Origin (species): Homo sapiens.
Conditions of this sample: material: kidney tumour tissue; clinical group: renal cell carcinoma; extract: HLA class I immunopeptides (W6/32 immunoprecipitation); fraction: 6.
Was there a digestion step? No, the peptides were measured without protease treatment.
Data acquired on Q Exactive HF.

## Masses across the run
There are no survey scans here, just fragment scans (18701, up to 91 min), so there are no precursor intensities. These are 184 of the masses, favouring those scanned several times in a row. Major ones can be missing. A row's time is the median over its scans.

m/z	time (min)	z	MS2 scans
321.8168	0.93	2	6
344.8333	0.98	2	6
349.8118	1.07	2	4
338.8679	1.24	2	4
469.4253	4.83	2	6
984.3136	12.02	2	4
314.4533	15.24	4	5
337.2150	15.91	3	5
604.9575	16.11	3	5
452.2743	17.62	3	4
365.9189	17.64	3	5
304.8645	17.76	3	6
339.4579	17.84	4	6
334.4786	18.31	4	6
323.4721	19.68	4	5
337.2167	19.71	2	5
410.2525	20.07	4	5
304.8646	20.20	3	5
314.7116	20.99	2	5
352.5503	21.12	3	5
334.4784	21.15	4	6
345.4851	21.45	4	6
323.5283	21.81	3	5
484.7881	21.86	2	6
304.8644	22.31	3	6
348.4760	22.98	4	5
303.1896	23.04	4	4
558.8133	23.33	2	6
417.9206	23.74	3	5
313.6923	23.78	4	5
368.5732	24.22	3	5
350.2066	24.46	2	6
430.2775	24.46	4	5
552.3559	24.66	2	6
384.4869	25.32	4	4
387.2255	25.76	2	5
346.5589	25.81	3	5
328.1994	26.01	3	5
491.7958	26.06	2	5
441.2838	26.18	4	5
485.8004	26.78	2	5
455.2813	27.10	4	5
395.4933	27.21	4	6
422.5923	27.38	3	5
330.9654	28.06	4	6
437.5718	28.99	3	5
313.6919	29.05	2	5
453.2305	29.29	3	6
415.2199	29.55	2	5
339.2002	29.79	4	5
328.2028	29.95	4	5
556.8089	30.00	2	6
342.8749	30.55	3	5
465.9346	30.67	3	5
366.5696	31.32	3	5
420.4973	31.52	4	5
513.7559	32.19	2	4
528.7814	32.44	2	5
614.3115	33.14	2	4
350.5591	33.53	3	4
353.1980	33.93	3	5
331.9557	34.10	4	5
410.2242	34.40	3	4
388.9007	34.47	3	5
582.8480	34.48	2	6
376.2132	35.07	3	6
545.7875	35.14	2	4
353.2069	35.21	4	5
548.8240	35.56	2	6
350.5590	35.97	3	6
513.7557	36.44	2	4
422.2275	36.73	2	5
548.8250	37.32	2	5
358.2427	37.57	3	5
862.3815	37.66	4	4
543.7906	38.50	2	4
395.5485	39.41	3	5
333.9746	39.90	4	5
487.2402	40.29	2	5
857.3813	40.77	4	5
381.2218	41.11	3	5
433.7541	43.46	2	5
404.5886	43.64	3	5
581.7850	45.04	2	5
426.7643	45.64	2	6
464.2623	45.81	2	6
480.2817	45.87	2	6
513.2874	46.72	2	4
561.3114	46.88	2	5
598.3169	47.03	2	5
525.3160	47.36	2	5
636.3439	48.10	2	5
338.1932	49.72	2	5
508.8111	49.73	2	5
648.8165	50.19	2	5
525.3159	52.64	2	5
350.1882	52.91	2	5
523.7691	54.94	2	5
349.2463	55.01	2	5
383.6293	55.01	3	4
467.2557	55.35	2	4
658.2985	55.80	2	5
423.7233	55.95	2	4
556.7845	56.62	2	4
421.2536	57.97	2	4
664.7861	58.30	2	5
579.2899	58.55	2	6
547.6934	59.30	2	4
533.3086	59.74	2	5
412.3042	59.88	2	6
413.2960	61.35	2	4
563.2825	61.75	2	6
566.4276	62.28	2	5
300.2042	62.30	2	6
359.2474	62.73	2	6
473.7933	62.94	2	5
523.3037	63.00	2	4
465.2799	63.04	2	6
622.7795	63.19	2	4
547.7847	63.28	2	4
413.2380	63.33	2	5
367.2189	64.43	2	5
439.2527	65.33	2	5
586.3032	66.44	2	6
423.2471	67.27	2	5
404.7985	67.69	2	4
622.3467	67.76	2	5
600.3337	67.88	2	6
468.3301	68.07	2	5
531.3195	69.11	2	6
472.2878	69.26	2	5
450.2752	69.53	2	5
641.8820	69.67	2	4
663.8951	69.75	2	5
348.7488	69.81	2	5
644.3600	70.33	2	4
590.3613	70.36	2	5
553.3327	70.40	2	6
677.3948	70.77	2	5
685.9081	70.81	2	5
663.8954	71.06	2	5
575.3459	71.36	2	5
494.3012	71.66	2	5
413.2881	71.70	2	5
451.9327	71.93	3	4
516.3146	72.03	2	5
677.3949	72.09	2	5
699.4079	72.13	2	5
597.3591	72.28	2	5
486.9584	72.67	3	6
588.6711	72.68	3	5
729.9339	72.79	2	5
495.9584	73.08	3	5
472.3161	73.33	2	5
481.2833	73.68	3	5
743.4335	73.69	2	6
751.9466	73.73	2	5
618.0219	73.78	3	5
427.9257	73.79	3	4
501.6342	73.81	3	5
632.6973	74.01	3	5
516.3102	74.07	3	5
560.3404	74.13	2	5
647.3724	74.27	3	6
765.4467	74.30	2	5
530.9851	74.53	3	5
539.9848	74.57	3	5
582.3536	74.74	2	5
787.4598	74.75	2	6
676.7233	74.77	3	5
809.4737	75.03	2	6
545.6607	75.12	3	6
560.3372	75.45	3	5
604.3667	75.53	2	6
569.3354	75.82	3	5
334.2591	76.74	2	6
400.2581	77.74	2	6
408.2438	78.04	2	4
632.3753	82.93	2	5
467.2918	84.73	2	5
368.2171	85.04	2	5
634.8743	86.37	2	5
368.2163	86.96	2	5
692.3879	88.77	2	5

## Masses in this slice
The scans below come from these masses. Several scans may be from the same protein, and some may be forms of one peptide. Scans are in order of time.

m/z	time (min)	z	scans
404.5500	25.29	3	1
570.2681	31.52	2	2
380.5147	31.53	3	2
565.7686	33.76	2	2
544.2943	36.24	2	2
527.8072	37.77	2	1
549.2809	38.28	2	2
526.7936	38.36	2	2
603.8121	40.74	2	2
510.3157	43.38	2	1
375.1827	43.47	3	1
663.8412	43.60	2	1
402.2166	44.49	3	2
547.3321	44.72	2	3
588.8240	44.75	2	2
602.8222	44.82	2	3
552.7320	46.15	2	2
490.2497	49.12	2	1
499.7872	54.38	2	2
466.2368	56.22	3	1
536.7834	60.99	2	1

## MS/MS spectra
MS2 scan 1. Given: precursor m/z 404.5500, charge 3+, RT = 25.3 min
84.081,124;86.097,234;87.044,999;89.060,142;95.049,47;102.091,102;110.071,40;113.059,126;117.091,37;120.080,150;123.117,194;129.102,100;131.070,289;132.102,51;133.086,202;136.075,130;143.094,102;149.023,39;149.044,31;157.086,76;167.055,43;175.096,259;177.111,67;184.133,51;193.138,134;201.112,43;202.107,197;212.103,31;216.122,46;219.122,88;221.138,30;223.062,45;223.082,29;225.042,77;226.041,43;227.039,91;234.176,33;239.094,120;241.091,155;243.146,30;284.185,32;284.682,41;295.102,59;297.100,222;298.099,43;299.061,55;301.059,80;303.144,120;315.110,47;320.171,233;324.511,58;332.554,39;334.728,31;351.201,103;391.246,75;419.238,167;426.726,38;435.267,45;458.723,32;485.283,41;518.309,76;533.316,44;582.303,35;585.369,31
Interpretation: YRVPNM[Oxidation]RFL (high)
Assignments: {"86.097": "immonium L/I", "120.080": "immonium F", "132.102": "y1", "136.075": "immonium Y", "303.144": "b2-17", "320.171": "b2", "391.246": "a3", "419.238": "b3", "435.267": "y3", "458.723": "b7-17^2", "518.309": "y4-64", "582.303": "y4"}

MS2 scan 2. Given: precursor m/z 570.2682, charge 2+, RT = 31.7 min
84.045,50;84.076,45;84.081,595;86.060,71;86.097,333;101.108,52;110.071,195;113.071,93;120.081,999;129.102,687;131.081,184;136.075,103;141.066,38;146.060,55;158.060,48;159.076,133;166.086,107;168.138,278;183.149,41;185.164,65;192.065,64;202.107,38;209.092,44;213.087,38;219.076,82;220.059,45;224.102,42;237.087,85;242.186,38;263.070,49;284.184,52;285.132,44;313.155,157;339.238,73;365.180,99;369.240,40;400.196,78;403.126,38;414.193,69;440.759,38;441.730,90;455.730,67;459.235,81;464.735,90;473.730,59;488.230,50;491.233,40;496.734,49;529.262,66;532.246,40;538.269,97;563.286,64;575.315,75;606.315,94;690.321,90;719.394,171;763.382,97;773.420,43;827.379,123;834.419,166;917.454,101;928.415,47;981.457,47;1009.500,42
Interpretation: GTM[Oxidation]DIRHFF (high)
Assignments: {"86.097": "immonium L/I", "110.071": "immonium H", "120.081": "immonium F", "131.081": "a2", "141.066": "b2-18", "159.076": "b2", "166.086": "y1", "263.070": "internal M[Oxidation]D", "285.132": "internal HF", "313.155": "y2", "403.126": "b4-18", "414.193": "b7^2", "459.235": "y7-64^2", "491.233": "y7^2", "538.269": "prec-64^2", "606.315": "y4", "690.321": "b6", "719.394": "y5", "763.382": "b7-64", "827.379": "b7", "834.419": "y6", "917.454": "y7-64", "981.457": "y7"}

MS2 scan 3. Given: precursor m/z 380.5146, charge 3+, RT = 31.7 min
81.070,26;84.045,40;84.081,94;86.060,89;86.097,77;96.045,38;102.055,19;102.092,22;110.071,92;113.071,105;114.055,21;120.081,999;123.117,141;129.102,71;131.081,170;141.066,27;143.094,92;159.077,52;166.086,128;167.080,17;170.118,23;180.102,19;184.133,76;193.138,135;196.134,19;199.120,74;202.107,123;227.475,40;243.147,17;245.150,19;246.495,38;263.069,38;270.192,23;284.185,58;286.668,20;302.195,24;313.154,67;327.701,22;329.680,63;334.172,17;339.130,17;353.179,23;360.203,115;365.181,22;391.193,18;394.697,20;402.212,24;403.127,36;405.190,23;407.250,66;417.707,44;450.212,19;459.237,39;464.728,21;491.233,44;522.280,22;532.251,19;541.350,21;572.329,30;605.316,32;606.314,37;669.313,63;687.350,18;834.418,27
Same neutral mass as scan 2, at another charge and at about the same time. Recurring here: scan 2's b2, y1, y2, y4, y6 and y7^2.
Interpretation: GTM[Oxidation]DIRHFF (high)
Assignments: {"86.097": "immonium L/I", "110.071": "immonium H", "120.081": "immonium F", "131.081": "a2", "141.066": "b2-18", "159.077": "b2", "166.086": "y1", "263.069": "internal M[Oxidation]D", "270.192": "internal IR", "313.154": "y2", "360.203": "y5^2", "403.127": "b4-18", "405.190": "b7-18^2", "407.250": "internal IRH", "450.212": "y3", "459.237": "y7-64^2", "491.233": "y7^2", "522.280": "internal DIRH", "532.251": "internal M[Oxidation]DIR", "606.314": "y4", "834.418": "y6"}

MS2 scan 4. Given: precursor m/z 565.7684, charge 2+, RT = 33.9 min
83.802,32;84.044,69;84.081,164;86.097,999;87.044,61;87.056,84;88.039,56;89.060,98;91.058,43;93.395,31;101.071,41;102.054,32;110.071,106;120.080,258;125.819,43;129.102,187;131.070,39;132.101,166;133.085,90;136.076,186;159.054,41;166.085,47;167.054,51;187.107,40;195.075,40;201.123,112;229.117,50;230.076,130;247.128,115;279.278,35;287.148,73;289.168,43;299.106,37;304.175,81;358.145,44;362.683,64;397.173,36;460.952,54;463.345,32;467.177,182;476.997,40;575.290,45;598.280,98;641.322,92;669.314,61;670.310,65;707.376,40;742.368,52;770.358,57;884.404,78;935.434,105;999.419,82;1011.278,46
Interpretation: FRFM[Oxidation]ATNDL (high)
Assignments: {"86.097": "immonium L/I", "87.056": "immonium N", "88.039": "immonium D", "120.080": "immonium F", "132.101": "y1", "229.117": "y2-18", "230.076": "internal ND", "247.128": "y2", "287.148": "b2-17", "304.175": "b2", "598.280": "b4", "641.322": "a5", "669.314": "b5", "742.368": "a6", "770.358": "b6", "884.404": "b7", "935.434": "b8-64"}

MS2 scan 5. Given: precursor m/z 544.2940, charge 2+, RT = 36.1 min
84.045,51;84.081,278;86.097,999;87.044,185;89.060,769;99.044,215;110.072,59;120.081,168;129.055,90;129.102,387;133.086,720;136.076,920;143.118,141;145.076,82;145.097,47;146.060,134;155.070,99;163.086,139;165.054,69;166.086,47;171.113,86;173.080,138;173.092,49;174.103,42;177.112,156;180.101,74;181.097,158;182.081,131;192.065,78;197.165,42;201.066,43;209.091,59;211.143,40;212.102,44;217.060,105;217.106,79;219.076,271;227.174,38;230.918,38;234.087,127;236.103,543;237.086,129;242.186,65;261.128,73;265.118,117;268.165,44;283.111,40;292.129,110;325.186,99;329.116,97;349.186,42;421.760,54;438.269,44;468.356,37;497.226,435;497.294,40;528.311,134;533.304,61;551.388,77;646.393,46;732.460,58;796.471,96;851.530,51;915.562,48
Interpretation: YQKLILM[Oxidation]Y (fairly high)
Assignments: {"84.045": "immonium Q-17", "84.081": "immonium K-17", "86.097": "immonium L/I", "136.076": "immonium Y", "182.081": "y1", "265.118": "y2-64", "292.129": "b2", "329.116": "y2", "468.356": "internal KLIL", "533.304": "b4", "646.393": "b5", "732.460": "y6-64", "796.471": "y6"}

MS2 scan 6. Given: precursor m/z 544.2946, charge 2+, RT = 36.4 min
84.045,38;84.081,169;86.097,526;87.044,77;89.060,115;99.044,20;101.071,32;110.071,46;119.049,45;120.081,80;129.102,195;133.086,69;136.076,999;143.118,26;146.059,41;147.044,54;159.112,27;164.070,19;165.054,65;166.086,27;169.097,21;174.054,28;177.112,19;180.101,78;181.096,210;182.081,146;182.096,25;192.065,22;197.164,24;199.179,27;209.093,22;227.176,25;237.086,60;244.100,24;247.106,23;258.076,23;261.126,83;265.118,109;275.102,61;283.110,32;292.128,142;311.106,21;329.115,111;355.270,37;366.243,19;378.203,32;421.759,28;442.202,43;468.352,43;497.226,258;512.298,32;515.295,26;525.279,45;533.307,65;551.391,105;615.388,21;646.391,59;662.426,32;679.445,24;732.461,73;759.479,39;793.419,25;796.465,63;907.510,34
Same precursor as scan 5 and at about the same time. Recurring here: that scan's b2, b4, b5, y1, y2 and y6.
Interpretation: YQKLILM[Oxidation]Y (high)
Assignments: {"84.045": "immonium Q-17", "84.081": "immonium K-17", "86.097": "immonium L/I", "101.071": "immonium Q", "136.076": "immonium Y", "164.070": "y1-18", "182.081": "y1", "199.179": "internal LI-28", "227.176": "internal LI", "261.126": "internal LM[Oxidation]", "265.118": "y2-64", "275.102": "b2-17", "292.128": "b2", "311.106": "y2-18", "329.115": "y2", "355.270": "internal KLI", "378.203": "y3-64", "442.202": "y3", "468.352": "internal KLIL", "512.298": "prec-64^2", "515.295": "b4-18", "533.307": "b4", "646.391": "b5", "732.461": "y6-64", "759.479": "b6", "796.465": "y6"}

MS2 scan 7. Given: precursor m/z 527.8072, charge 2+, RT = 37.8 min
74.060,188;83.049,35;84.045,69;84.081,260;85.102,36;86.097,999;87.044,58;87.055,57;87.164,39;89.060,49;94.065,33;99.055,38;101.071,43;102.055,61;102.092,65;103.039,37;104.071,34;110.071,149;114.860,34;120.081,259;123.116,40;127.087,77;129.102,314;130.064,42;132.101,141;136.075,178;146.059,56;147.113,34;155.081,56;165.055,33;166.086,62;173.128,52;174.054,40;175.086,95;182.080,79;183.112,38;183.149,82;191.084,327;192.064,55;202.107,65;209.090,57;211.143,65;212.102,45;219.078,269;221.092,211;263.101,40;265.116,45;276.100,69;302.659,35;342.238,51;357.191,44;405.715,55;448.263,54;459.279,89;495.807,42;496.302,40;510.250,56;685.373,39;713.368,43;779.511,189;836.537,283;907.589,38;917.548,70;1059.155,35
Interpretation: M[Oxidation]AGPLRAPLL (high)
Assignments: {"86.097": "immonium L/I", "132.101": "y1", "155.081": "b2-64", "191.084": "a2", "212.102": "b3-64", "219.078": "b2", "276.100": "b3", "342.238": "y3", "357.191": "b7^2", "405.715": "b8^2", "495.807": "prec-64^2", "713.368": "b7", "779.511": "y7", "836.537": "y8"}

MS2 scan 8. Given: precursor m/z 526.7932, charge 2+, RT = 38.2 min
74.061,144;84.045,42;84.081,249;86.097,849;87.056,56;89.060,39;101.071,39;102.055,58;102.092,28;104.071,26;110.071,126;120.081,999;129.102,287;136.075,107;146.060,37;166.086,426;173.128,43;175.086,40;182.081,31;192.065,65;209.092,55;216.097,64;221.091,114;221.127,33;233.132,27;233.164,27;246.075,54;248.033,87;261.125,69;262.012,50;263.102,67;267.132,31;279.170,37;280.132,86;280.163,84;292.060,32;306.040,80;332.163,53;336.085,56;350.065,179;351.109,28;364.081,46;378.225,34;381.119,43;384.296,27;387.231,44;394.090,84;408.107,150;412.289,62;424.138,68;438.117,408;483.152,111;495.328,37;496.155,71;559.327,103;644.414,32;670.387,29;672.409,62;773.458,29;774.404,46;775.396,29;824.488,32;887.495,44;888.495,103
Interpretation: KVAIM[Oxidation]ITNF (high)
Assignments: {"74.061": "immonium T", "84.081": "immonium K-17", "86.097": "immonium L/I", "87.056": "immonium N", "120.081": "immonium F", "166.086": "y1", "216.097": "internal TN", "233.132": "internal IM[Oxidation]-28", "261.125": "internal IM[Oxidation]", "263.102": "y2-17", "280.132": "y2", "280.163": "b5^2", "332.163": "internal AIM[Oxidation]", "378.225": "b7-18^2", "384.296": "a4", "387.231": "b7^2", "412.289": "b4", "495.328": "b5-64", "559.327": "b5", "644.414": "a6", "672.409": "b6", "773.458": "b7", "887.495": "b8"}

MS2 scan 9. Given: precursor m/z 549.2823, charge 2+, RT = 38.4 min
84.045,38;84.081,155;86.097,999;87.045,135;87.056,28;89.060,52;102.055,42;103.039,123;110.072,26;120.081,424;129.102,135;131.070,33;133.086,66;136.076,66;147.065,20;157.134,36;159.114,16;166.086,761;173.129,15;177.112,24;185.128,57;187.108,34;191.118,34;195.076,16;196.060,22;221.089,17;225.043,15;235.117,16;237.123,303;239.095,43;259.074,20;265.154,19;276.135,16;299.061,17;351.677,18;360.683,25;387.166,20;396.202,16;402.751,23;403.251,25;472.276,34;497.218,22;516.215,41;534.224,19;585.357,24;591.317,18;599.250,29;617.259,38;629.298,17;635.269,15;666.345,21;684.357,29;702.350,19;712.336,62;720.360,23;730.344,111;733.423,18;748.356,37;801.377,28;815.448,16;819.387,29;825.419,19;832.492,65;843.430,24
Interpretation: EM[Oxidation]KETIIAF (high)
Assignments: {"84.045": "immonium E-18", "84.081": "immonium K-17", "86.097": "immonium L/I", "102.055": "a1", "120.081": "immonium F", "157.134": "internal IA-28", "166.086": "y1", "185.128": "internal IA", "237.123": "y2", "259.074": "b2-18", "276.135": "internal M[Oxidation]K", "387.166": "b3-18", "472.276": "internal KETI", "516.215": "b4-18", "534.224": "b4", "617.259": "b5-18", "635.269": "b5", "684.357": "b6-64", "720.360": "a6", "730.344": "b6-18", "748.356": "b6", "843.430": "b7-18"}

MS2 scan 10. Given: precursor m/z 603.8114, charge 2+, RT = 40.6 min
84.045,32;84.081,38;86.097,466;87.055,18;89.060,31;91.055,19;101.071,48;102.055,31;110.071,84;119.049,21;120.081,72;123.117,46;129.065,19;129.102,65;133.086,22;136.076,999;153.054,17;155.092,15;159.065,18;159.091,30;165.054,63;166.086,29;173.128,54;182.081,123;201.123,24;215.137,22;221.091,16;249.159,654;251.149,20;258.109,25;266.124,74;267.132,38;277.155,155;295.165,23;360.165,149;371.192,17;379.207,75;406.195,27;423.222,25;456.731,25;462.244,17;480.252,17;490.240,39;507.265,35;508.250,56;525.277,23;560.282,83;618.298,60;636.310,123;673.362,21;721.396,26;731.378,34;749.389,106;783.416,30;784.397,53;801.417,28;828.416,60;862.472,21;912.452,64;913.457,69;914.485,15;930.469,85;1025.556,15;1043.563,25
Interpretation: YLEQLHQLY (high)
Assignments: {"84.045": "immonium E-18", "86.097": "immonium L/I", "101.071": "immonium Q", "102.055": "immonium E", "110.071": "immonium H", "136.076": "immonium Y", "182.081": "y1", "249.159": "a2", "251.149": "internal LH", "258.109": "internal EQ", "266.124": "internal HQ", "277.155": "b2", "295.165": "y2", "371.192": "internal LEQ", "379.207": "internal QLH", "406.195": "b3", "423.222": "y3", "456.731": "b7^2", "507.265": "internal QLHQ", "508.250": "internal EQLH", "560.282": "y4", "673.362": "y5", "784.397": "b6", "801.417": "y6", "912.452": "b7", "913.457": "b7+i", "930.469": "y7", "1025.556": "b8", "1043.563": "y8"}

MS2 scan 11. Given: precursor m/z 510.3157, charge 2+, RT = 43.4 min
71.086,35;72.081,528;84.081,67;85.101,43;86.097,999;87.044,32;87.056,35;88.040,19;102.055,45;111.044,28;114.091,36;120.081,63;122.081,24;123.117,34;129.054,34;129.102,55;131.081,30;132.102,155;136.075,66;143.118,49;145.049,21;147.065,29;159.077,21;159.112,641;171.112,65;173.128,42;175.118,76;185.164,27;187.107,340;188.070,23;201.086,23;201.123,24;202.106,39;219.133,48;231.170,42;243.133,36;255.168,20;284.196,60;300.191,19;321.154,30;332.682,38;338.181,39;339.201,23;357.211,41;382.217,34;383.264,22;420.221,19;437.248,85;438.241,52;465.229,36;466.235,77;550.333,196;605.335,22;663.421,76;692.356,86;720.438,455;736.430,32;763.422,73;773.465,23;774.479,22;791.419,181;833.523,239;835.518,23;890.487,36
Interpretation: SVIGIIVYR (high)
Assignments: {"72.081": "immonium V", "86.097": "immonium L/I", "136.075": "immonium Y", "143.118": "internal IG-28", "159.112": "a2", "171.112": "internal IG", "175.118": "y1", "187.107": "b2", "284.196": "internal IGI", "300.191": "b3", "321.154": "y2-17", "338.181": "y2", "339.201": "b4-18", "357.211": "b4", "383.264": "internal VIGI", "420.221": "y3-17", "437.248": "y3", "550.333": "y4", "663.421": "y5", "720.438": "y6", "833.523": "y7"}

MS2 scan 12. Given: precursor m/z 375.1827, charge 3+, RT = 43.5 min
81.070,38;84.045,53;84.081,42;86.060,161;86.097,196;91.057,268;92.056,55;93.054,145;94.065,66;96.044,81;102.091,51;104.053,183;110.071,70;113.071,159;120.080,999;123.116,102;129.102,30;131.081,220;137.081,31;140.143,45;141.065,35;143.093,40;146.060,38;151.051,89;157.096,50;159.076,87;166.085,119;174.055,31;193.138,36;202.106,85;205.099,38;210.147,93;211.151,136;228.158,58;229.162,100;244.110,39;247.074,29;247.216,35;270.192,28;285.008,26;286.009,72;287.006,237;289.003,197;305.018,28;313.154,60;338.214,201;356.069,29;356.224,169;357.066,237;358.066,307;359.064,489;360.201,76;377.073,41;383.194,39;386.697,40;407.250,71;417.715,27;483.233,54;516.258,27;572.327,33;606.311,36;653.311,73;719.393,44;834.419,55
Against scan 2, this peptide measures about 16.00 Da lighter. The peaks in common include scan 2's b2, y1, y2, y4, y5 and y6. Moved by the same mass, divided by the ion's charge: that scan's y7^2 to 483.233.
Interpretation: GTMDIRHFF (high)
Assignments: {"86.097": "immonium L/I", "104.053": "immonium M", "110.071": "immonium H", "120.080": "immonium F", "131.081": "a2", "141.065": "b2-18", "159.076": "b2", "166.085": "y1", "313.154": "y2", "360.201": "y5^2", "407.250": "internal IRH", "417.715": "y6^2", "483.233": "y7^2", "516.258": "internal MDIR", "606.311": "y4", "719.393": "y5", "834.419": "y6"}

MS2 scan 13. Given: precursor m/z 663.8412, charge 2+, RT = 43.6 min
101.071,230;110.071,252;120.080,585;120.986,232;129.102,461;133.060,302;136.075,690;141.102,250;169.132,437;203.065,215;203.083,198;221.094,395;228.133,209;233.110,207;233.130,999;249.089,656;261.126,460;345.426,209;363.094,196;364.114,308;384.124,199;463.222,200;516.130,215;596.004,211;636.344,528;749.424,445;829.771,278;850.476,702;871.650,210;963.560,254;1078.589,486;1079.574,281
Interpretation: M[Oxidation]TDLTLSRVQF (high)
Assignments: {"101.071": "immonium Q", "120.080": "immonium F", "221.094": "a2", "249.089": "b2", "364.114": "b3", "636.344": "y5", "749.424": "y6", "850.476": "y7", "963.560": "y8", "1078.589": "y9"}

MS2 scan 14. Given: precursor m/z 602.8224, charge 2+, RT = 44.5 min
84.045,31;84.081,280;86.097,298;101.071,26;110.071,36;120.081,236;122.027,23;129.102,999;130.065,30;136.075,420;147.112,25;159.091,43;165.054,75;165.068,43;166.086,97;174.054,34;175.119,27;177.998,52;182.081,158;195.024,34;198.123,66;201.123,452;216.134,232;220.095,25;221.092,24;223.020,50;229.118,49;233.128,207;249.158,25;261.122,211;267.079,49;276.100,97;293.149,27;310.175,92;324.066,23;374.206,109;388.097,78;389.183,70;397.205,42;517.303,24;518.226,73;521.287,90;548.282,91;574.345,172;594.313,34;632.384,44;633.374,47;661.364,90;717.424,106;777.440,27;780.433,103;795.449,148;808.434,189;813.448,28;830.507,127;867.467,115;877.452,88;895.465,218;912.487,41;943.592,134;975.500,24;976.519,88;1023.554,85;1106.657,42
Interpretation: DLYRIFSKY (high)
Assignments: {"84.081": "immonium K-17", "86.097": "immonium L/I", "120.081": "immonium F", "136.075": "immonium Y", "182.081": "y1", "201.123": "a2", "229.118": "b2", "293.149": "y2-17", "310.175": "y2", "397.205": "y3", "548.282": "b4", "594.313": "prec-17^2", "633.374": "a5", "661.364": "b5", "780.433": "a6", "795.449": "y6-18", "808.434": "b6", "813.448": "y6", "867.467": "a7", "877.452": "b7-18", "895.465": "b7", "976.519": "y7", "1023.554": "b8"}

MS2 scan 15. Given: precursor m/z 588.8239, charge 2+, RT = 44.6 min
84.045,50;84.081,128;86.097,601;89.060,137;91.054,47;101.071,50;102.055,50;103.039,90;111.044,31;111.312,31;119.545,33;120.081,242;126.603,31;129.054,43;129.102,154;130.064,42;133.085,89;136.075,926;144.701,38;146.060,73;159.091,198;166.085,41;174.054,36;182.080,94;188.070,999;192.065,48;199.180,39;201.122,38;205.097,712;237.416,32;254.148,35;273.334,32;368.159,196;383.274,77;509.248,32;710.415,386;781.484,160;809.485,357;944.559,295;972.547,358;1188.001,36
Interpretation: LLRPTEVYW (high)
Assignments: {"84.045": "immonium E-18", "86.097": "immonium L/I", "102.055": "immonium E", "136.075": "immonium Y", "159.091": "immonium W", "199.180": "a2", "205.097": "y1", "368.159": "y2", "383.274": "b3", "710.415": "b6", "809.485": "b7", "944.559": "a8", "972.547": "b8"}

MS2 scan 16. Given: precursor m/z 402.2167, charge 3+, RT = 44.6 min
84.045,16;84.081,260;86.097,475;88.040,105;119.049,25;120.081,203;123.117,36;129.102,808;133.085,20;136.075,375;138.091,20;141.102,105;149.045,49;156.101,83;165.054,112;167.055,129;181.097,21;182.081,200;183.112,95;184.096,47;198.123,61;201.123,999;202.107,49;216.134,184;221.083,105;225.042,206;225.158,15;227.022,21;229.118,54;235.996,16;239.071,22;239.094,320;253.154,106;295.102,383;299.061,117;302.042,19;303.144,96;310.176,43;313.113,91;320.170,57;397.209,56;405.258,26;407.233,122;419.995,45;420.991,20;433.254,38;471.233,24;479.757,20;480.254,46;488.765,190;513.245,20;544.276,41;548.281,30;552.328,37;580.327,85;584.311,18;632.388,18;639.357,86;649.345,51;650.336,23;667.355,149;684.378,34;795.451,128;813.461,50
Same neutral mass as scan 14, in a different charge state and at about the same time. The peaks in common include that scan's b2, b4, y1, y2, y3 and y6.
Interpretation: DLYRIFSKY (high)
Assignments: {"84.081": "immonium K-17", "86.097": "immonium L/I", "88.040": "a1", "120.081": "immonium F", "136.075": "immonium Y", "182.081": "y1", "198.123": "internal SK-18", "201.123": "a2", "216.134": "internal SK", "229.118": "b2", "310.176": "y2", "320.170": "internal YR", "397.209": "y3", "407.233": "y6^2", "433.254": "internal LYR", "479.757": "y7-18^2", "480.254": "y7-17^2", "488.765": "y7^2", "544.276": "y4", "548.281": "b4", "580.327": "internal YRIF", "795.451": "y6-18", "813.461": "y6"}

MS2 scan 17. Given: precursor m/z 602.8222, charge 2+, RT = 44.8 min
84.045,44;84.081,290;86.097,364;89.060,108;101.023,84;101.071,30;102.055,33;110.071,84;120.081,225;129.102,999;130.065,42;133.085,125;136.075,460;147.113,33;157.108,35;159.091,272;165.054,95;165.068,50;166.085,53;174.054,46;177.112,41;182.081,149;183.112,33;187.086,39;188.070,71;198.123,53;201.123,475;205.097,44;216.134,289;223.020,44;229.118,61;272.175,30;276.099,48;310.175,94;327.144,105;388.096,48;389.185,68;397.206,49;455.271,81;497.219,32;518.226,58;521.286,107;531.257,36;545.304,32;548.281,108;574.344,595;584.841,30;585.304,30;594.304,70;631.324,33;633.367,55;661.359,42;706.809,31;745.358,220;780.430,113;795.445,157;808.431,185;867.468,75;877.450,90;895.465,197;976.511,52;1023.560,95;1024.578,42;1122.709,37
The same precursor as scan 14 and at about the same time. The peaks in common include scan 14's b5, b6, b7, b8, y1, y2, y3 and y7.
Interpretation: DLYRIFSKY (high)
Assignments: {"84.081": "immonium K-17", "86.097": "immonium L/I", "120.081": "immonium F", "136.075": "immonium Y", "182.081": "y1", "201.123": "a2", "229.118": "b2", "310.175": "y2", "397.206": "y3", "531.257": "b4-17", "545.304": "y8^2", "548.281": "b4", "594.304": "prec-17^2", "633.367": "a5", "661.359": "b5", "795.445": "y6-18", "808.431": "b6", "867.468": "a7", "877.450": "b7-18", "895.465": "b7", "976.511": "y7", "1023.560": "b8"}

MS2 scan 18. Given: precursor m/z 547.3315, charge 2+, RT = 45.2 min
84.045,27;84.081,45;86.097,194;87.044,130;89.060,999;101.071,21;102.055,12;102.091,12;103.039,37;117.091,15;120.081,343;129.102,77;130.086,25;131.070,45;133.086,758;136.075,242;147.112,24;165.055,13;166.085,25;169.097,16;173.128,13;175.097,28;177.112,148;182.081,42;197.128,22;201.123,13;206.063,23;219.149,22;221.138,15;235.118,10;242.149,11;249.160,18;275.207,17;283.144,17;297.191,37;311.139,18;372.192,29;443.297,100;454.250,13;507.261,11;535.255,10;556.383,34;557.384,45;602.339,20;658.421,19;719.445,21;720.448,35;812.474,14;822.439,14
Interpretation: no peptide assigned

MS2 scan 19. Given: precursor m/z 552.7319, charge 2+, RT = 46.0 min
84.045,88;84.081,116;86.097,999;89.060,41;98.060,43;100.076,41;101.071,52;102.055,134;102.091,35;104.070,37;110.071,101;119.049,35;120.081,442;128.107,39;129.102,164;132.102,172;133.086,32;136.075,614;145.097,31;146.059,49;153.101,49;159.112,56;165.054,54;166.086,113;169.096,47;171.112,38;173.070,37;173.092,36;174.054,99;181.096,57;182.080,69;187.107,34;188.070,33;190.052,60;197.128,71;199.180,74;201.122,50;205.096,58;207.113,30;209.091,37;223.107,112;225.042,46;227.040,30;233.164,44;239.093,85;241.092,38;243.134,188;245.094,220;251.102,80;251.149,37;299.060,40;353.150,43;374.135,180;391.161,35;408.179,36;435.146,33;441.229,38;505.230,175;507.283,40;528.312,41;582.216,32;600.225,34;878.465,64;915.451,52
Interpretation: YSDSFPM[Oxidation]EL (high)
Assignments: {"84.045": "immonium E-18", "86.097": "immonium L/I", "102.055": "immonium E", "120.081": "immonium F", "132.102": "y1", "136.075": "immonium Y", "223.107": "a2", "243.134": "y2-18", "245.094": "internal PM[Oxidation]", "251.102": "b2", "374.135": "internal PM[Oxidation]E", "408.179": "y3", "435.146": "b4-18", "441.229": "y4-64", "505.230": "y4", "582.216": "b5-18", "600.225": "b5"}

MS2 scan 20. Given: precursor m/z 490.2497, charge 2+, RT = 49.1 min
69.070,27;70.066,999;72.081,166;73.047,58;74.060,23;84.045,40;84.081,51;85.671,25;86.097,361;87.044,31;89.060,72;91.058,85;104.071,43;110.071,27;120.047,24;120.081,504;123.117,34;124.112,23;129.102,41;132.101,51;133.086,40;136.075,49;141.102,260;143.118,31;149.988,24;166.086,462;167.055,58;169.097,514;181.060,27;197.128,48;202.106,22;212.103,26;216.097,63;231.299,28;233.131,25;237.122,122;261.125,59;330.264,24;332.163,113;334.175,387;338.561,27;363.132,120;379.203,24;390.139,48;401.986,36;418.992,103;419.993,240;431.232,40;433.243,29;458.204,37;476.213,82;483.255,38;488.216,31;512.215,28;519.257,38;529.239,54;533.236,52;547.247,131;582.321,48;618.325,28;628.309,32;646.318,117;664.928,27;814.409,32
Interpretation: SQM[Oxidation]IAVPAF (high)
Assignments: {"70.066": "immonium P", "72.081": "immonium V", "84.045": "immonium Q-17", "86.097": "immonium L/I", "120.081": "immonium F", "141.102": "internal PA-28", "166.086": "y1", "169.097": "internal PA", "197.128": "internal VP", "216.097": "b2", "233.131": "internal M[Oxidation]I-28", "237.122": "y2", "261.125": "internal M[Oxidation]I", "332.163": "internal M[Oxidation]IA", "334.175": "y3", "363.132": "b3", "431.232": "internal M[Oxidation]IAV", "433.243": "y4", "458.204": "b4-18", "476.213": "b4", "483.255": "b5-64", "519.257": "a5", "529.239": "b5-18", "547.247": "b5", "582.321": "b6-64", "618.325": "a6", "628.309": "b6-18", "646.318": "b6", "814.409": "b8"}

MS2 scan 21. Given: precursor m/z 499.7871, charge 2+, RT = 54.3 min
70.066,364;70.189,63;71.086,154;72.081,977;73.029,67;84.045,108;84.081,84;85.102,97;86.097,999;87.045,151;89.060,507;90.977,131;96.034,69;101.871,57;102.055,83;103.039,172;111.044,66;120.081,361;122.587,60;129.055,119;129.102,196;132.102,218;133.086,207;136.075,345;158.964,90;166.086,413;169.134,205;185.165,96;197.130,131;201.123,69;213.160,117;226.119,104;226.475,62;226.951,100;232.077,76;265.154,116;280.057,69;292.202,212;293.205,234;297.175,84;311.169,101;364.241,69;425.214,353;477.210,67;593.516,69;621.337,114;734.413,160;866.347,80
Interpretation: PQAQPVLVF (high)
Assignments: {"70.066": "immonium P", "72.081": "immonium V", "84.045": "immonium Q-17", "86.097": "immonium L/I", "120.081": "immonium F", "166.086": "y1", "169.134": "internal PV-28", "185.165": "internal VL-28", "197.130": "internal PV", "213.160": "internal VL", "226.119": "b2", "265.154": "y2", "425.214": "b4", "621.337": "b6", "734.413": "b7"}

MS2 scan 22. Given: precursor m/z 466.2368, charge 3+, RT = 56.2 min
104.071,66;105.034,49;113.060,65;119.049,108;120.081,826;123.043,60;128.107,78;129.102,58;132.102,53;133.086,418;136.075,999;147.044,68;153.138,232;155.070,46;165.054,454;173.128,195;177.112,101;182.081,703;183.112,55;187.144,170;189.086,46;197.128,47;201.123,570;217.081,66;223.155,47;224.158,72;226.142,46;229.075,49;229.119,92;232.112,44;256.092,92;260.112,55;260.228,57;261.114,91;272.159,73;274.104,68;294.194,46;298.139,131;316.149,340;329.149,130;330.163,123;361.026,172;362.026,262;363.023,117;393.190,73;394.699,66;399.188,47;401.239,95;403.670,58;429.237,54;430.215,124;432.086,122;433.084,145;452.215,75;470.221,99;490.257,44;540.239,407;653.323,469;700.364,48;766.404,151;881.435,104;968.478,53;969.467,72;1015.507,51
Interpretation: VTDISDLIRDSY (high)
Assignments: {"136.075": "immonium Y", "173.128": "a2", "182.081": "y1", "183.112": "b2-18", "189.086": "internal TD-28", "201.123": "b2", "217.081": "internal TD", "229.119": "internal DI", "298.139": "b3-18", "316.149": "b3", "330.163": "internal TDI", "401.239": "a4", "429.237": "b4", "540.239": "y4", "653.323": "y5", "766.404": "y6", "881.435": "y7"}

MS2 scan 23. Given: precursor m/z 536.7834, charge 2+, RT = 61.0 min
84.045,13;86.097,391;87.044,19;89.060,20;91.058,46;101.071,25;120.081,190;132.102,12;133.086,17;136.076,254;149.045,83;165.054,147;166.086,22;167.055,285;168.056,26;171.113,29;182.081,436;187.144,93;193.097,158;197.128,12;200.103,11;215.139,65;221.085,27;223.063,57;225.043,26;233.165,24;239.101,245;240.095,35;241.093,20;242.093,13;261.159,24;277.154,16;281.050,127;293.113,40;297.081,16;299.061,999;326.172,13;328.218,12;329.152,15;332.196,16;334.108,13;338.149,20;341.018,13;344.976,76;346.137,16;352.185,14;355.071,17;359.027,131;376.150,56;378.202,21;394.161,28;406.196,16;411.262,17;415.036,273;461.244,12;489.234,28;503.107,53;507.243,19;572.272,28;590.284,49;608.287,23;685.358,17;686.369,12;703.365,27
Interpretation: TLYETIIGY (high)
Assignments: {"84.045": "immonium E-18", "86.097": "immonium L/I", "136.076": "immonium Y", "182.081": "y1", "187.144": "a2", "197.128": "b2-18", "215.139": "b2", "239.101": "y2", "352.185": "y3", "376.150": "internal YET-18", "378.202": "b3", "394.161": "internal YET", "406.196": "internal LYE", "489.234": "b4-18", "507.243": "b4", "590.284": "b5-18", "608.287": "b5", "703.365": "b6-18"}

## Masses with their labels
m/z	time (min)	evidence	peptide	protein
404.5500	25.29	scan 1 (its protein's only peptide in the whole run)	YRVPNM[Oxidation]RFL	PLCG1 (rests on one peptide)
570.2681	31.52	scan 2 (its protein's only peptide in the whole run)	GTM[Oxidation]DIRHFF	RBM12 (rests on one peptide)
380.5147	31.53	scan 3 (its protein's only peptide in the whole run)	GTM[Oxidation]DIRHFF	RBM12 (rests on one peptide)
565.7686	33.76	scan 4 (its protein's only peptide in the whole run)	FRFM[Oxidation]ATNDL	CAND1 (rests on one peptide)
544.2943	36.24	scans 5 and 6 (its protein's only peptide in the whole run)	YQKLILM[Oxidation]Y	DNAJC24 (rests on one peptide)
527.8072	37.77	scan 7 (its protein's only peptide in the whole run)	M[Oxidation]AGPLRAPLL	CST3 (rests on one peptide)
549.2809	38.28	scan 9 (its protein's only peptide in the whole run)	EM[Oxidation]KETIIAF	EIF3B (rests on one peptide)
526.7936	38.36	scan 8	KVAIM[Oxidation]ITNF	ANO6
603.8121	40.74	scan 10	YLEQLHQLY	STAT3
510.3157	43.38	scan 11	SVIGIIVYR	ANO6
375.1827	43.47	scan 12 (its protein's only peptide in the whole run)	GTMDIRHFF	RBM12 (rests on one peptide)
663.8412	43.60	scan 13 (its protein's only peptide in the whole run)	M[Oxidation]TDLTLSRVQF	CRTC3 (rests on one peptide)
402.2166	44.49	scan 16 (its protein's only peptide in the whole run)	DLYRIFSKY	ZCRB1 (rests on one peptide)
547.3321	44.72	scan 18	unknown	-
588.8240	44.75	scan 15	LLRPTEVYW	PCIF1
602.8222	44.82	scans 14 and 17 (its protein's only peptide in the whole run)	DLYRIFSKY	ZCRB1 (rests on one peptide)
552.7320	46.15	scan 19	YSDSFPM[Oxidation]EL	STAT3
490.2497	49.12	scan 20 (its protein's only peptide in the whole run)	SQM[Oxidation]IAVPAF	EFR3A (rests on one peptide)
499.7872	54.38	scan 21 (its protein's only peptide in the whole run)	PQAQPVLVF	GOT1 (rests on one peptide)
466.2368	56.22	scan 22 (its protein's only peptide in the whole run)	VTDISDLIRDSY	TBC1D8 (rests on one peptide)
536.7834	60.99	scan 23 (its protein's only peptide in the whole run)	TLYETIIGY	DOCK2 (rests on one peptide)

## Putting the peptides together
- Scans 8 and 11: 2 peptides of Anoctamin-6 (ANO6, Q4KMQ2). These scans cover residues 469-477 and 529-537 of its 910 residues.
- Scans 10 and 19: 2 peptides of Signal transducer and activator of transcription 3 (STAT3, P40763). These scans cover residues 14-30 of its 770 residues.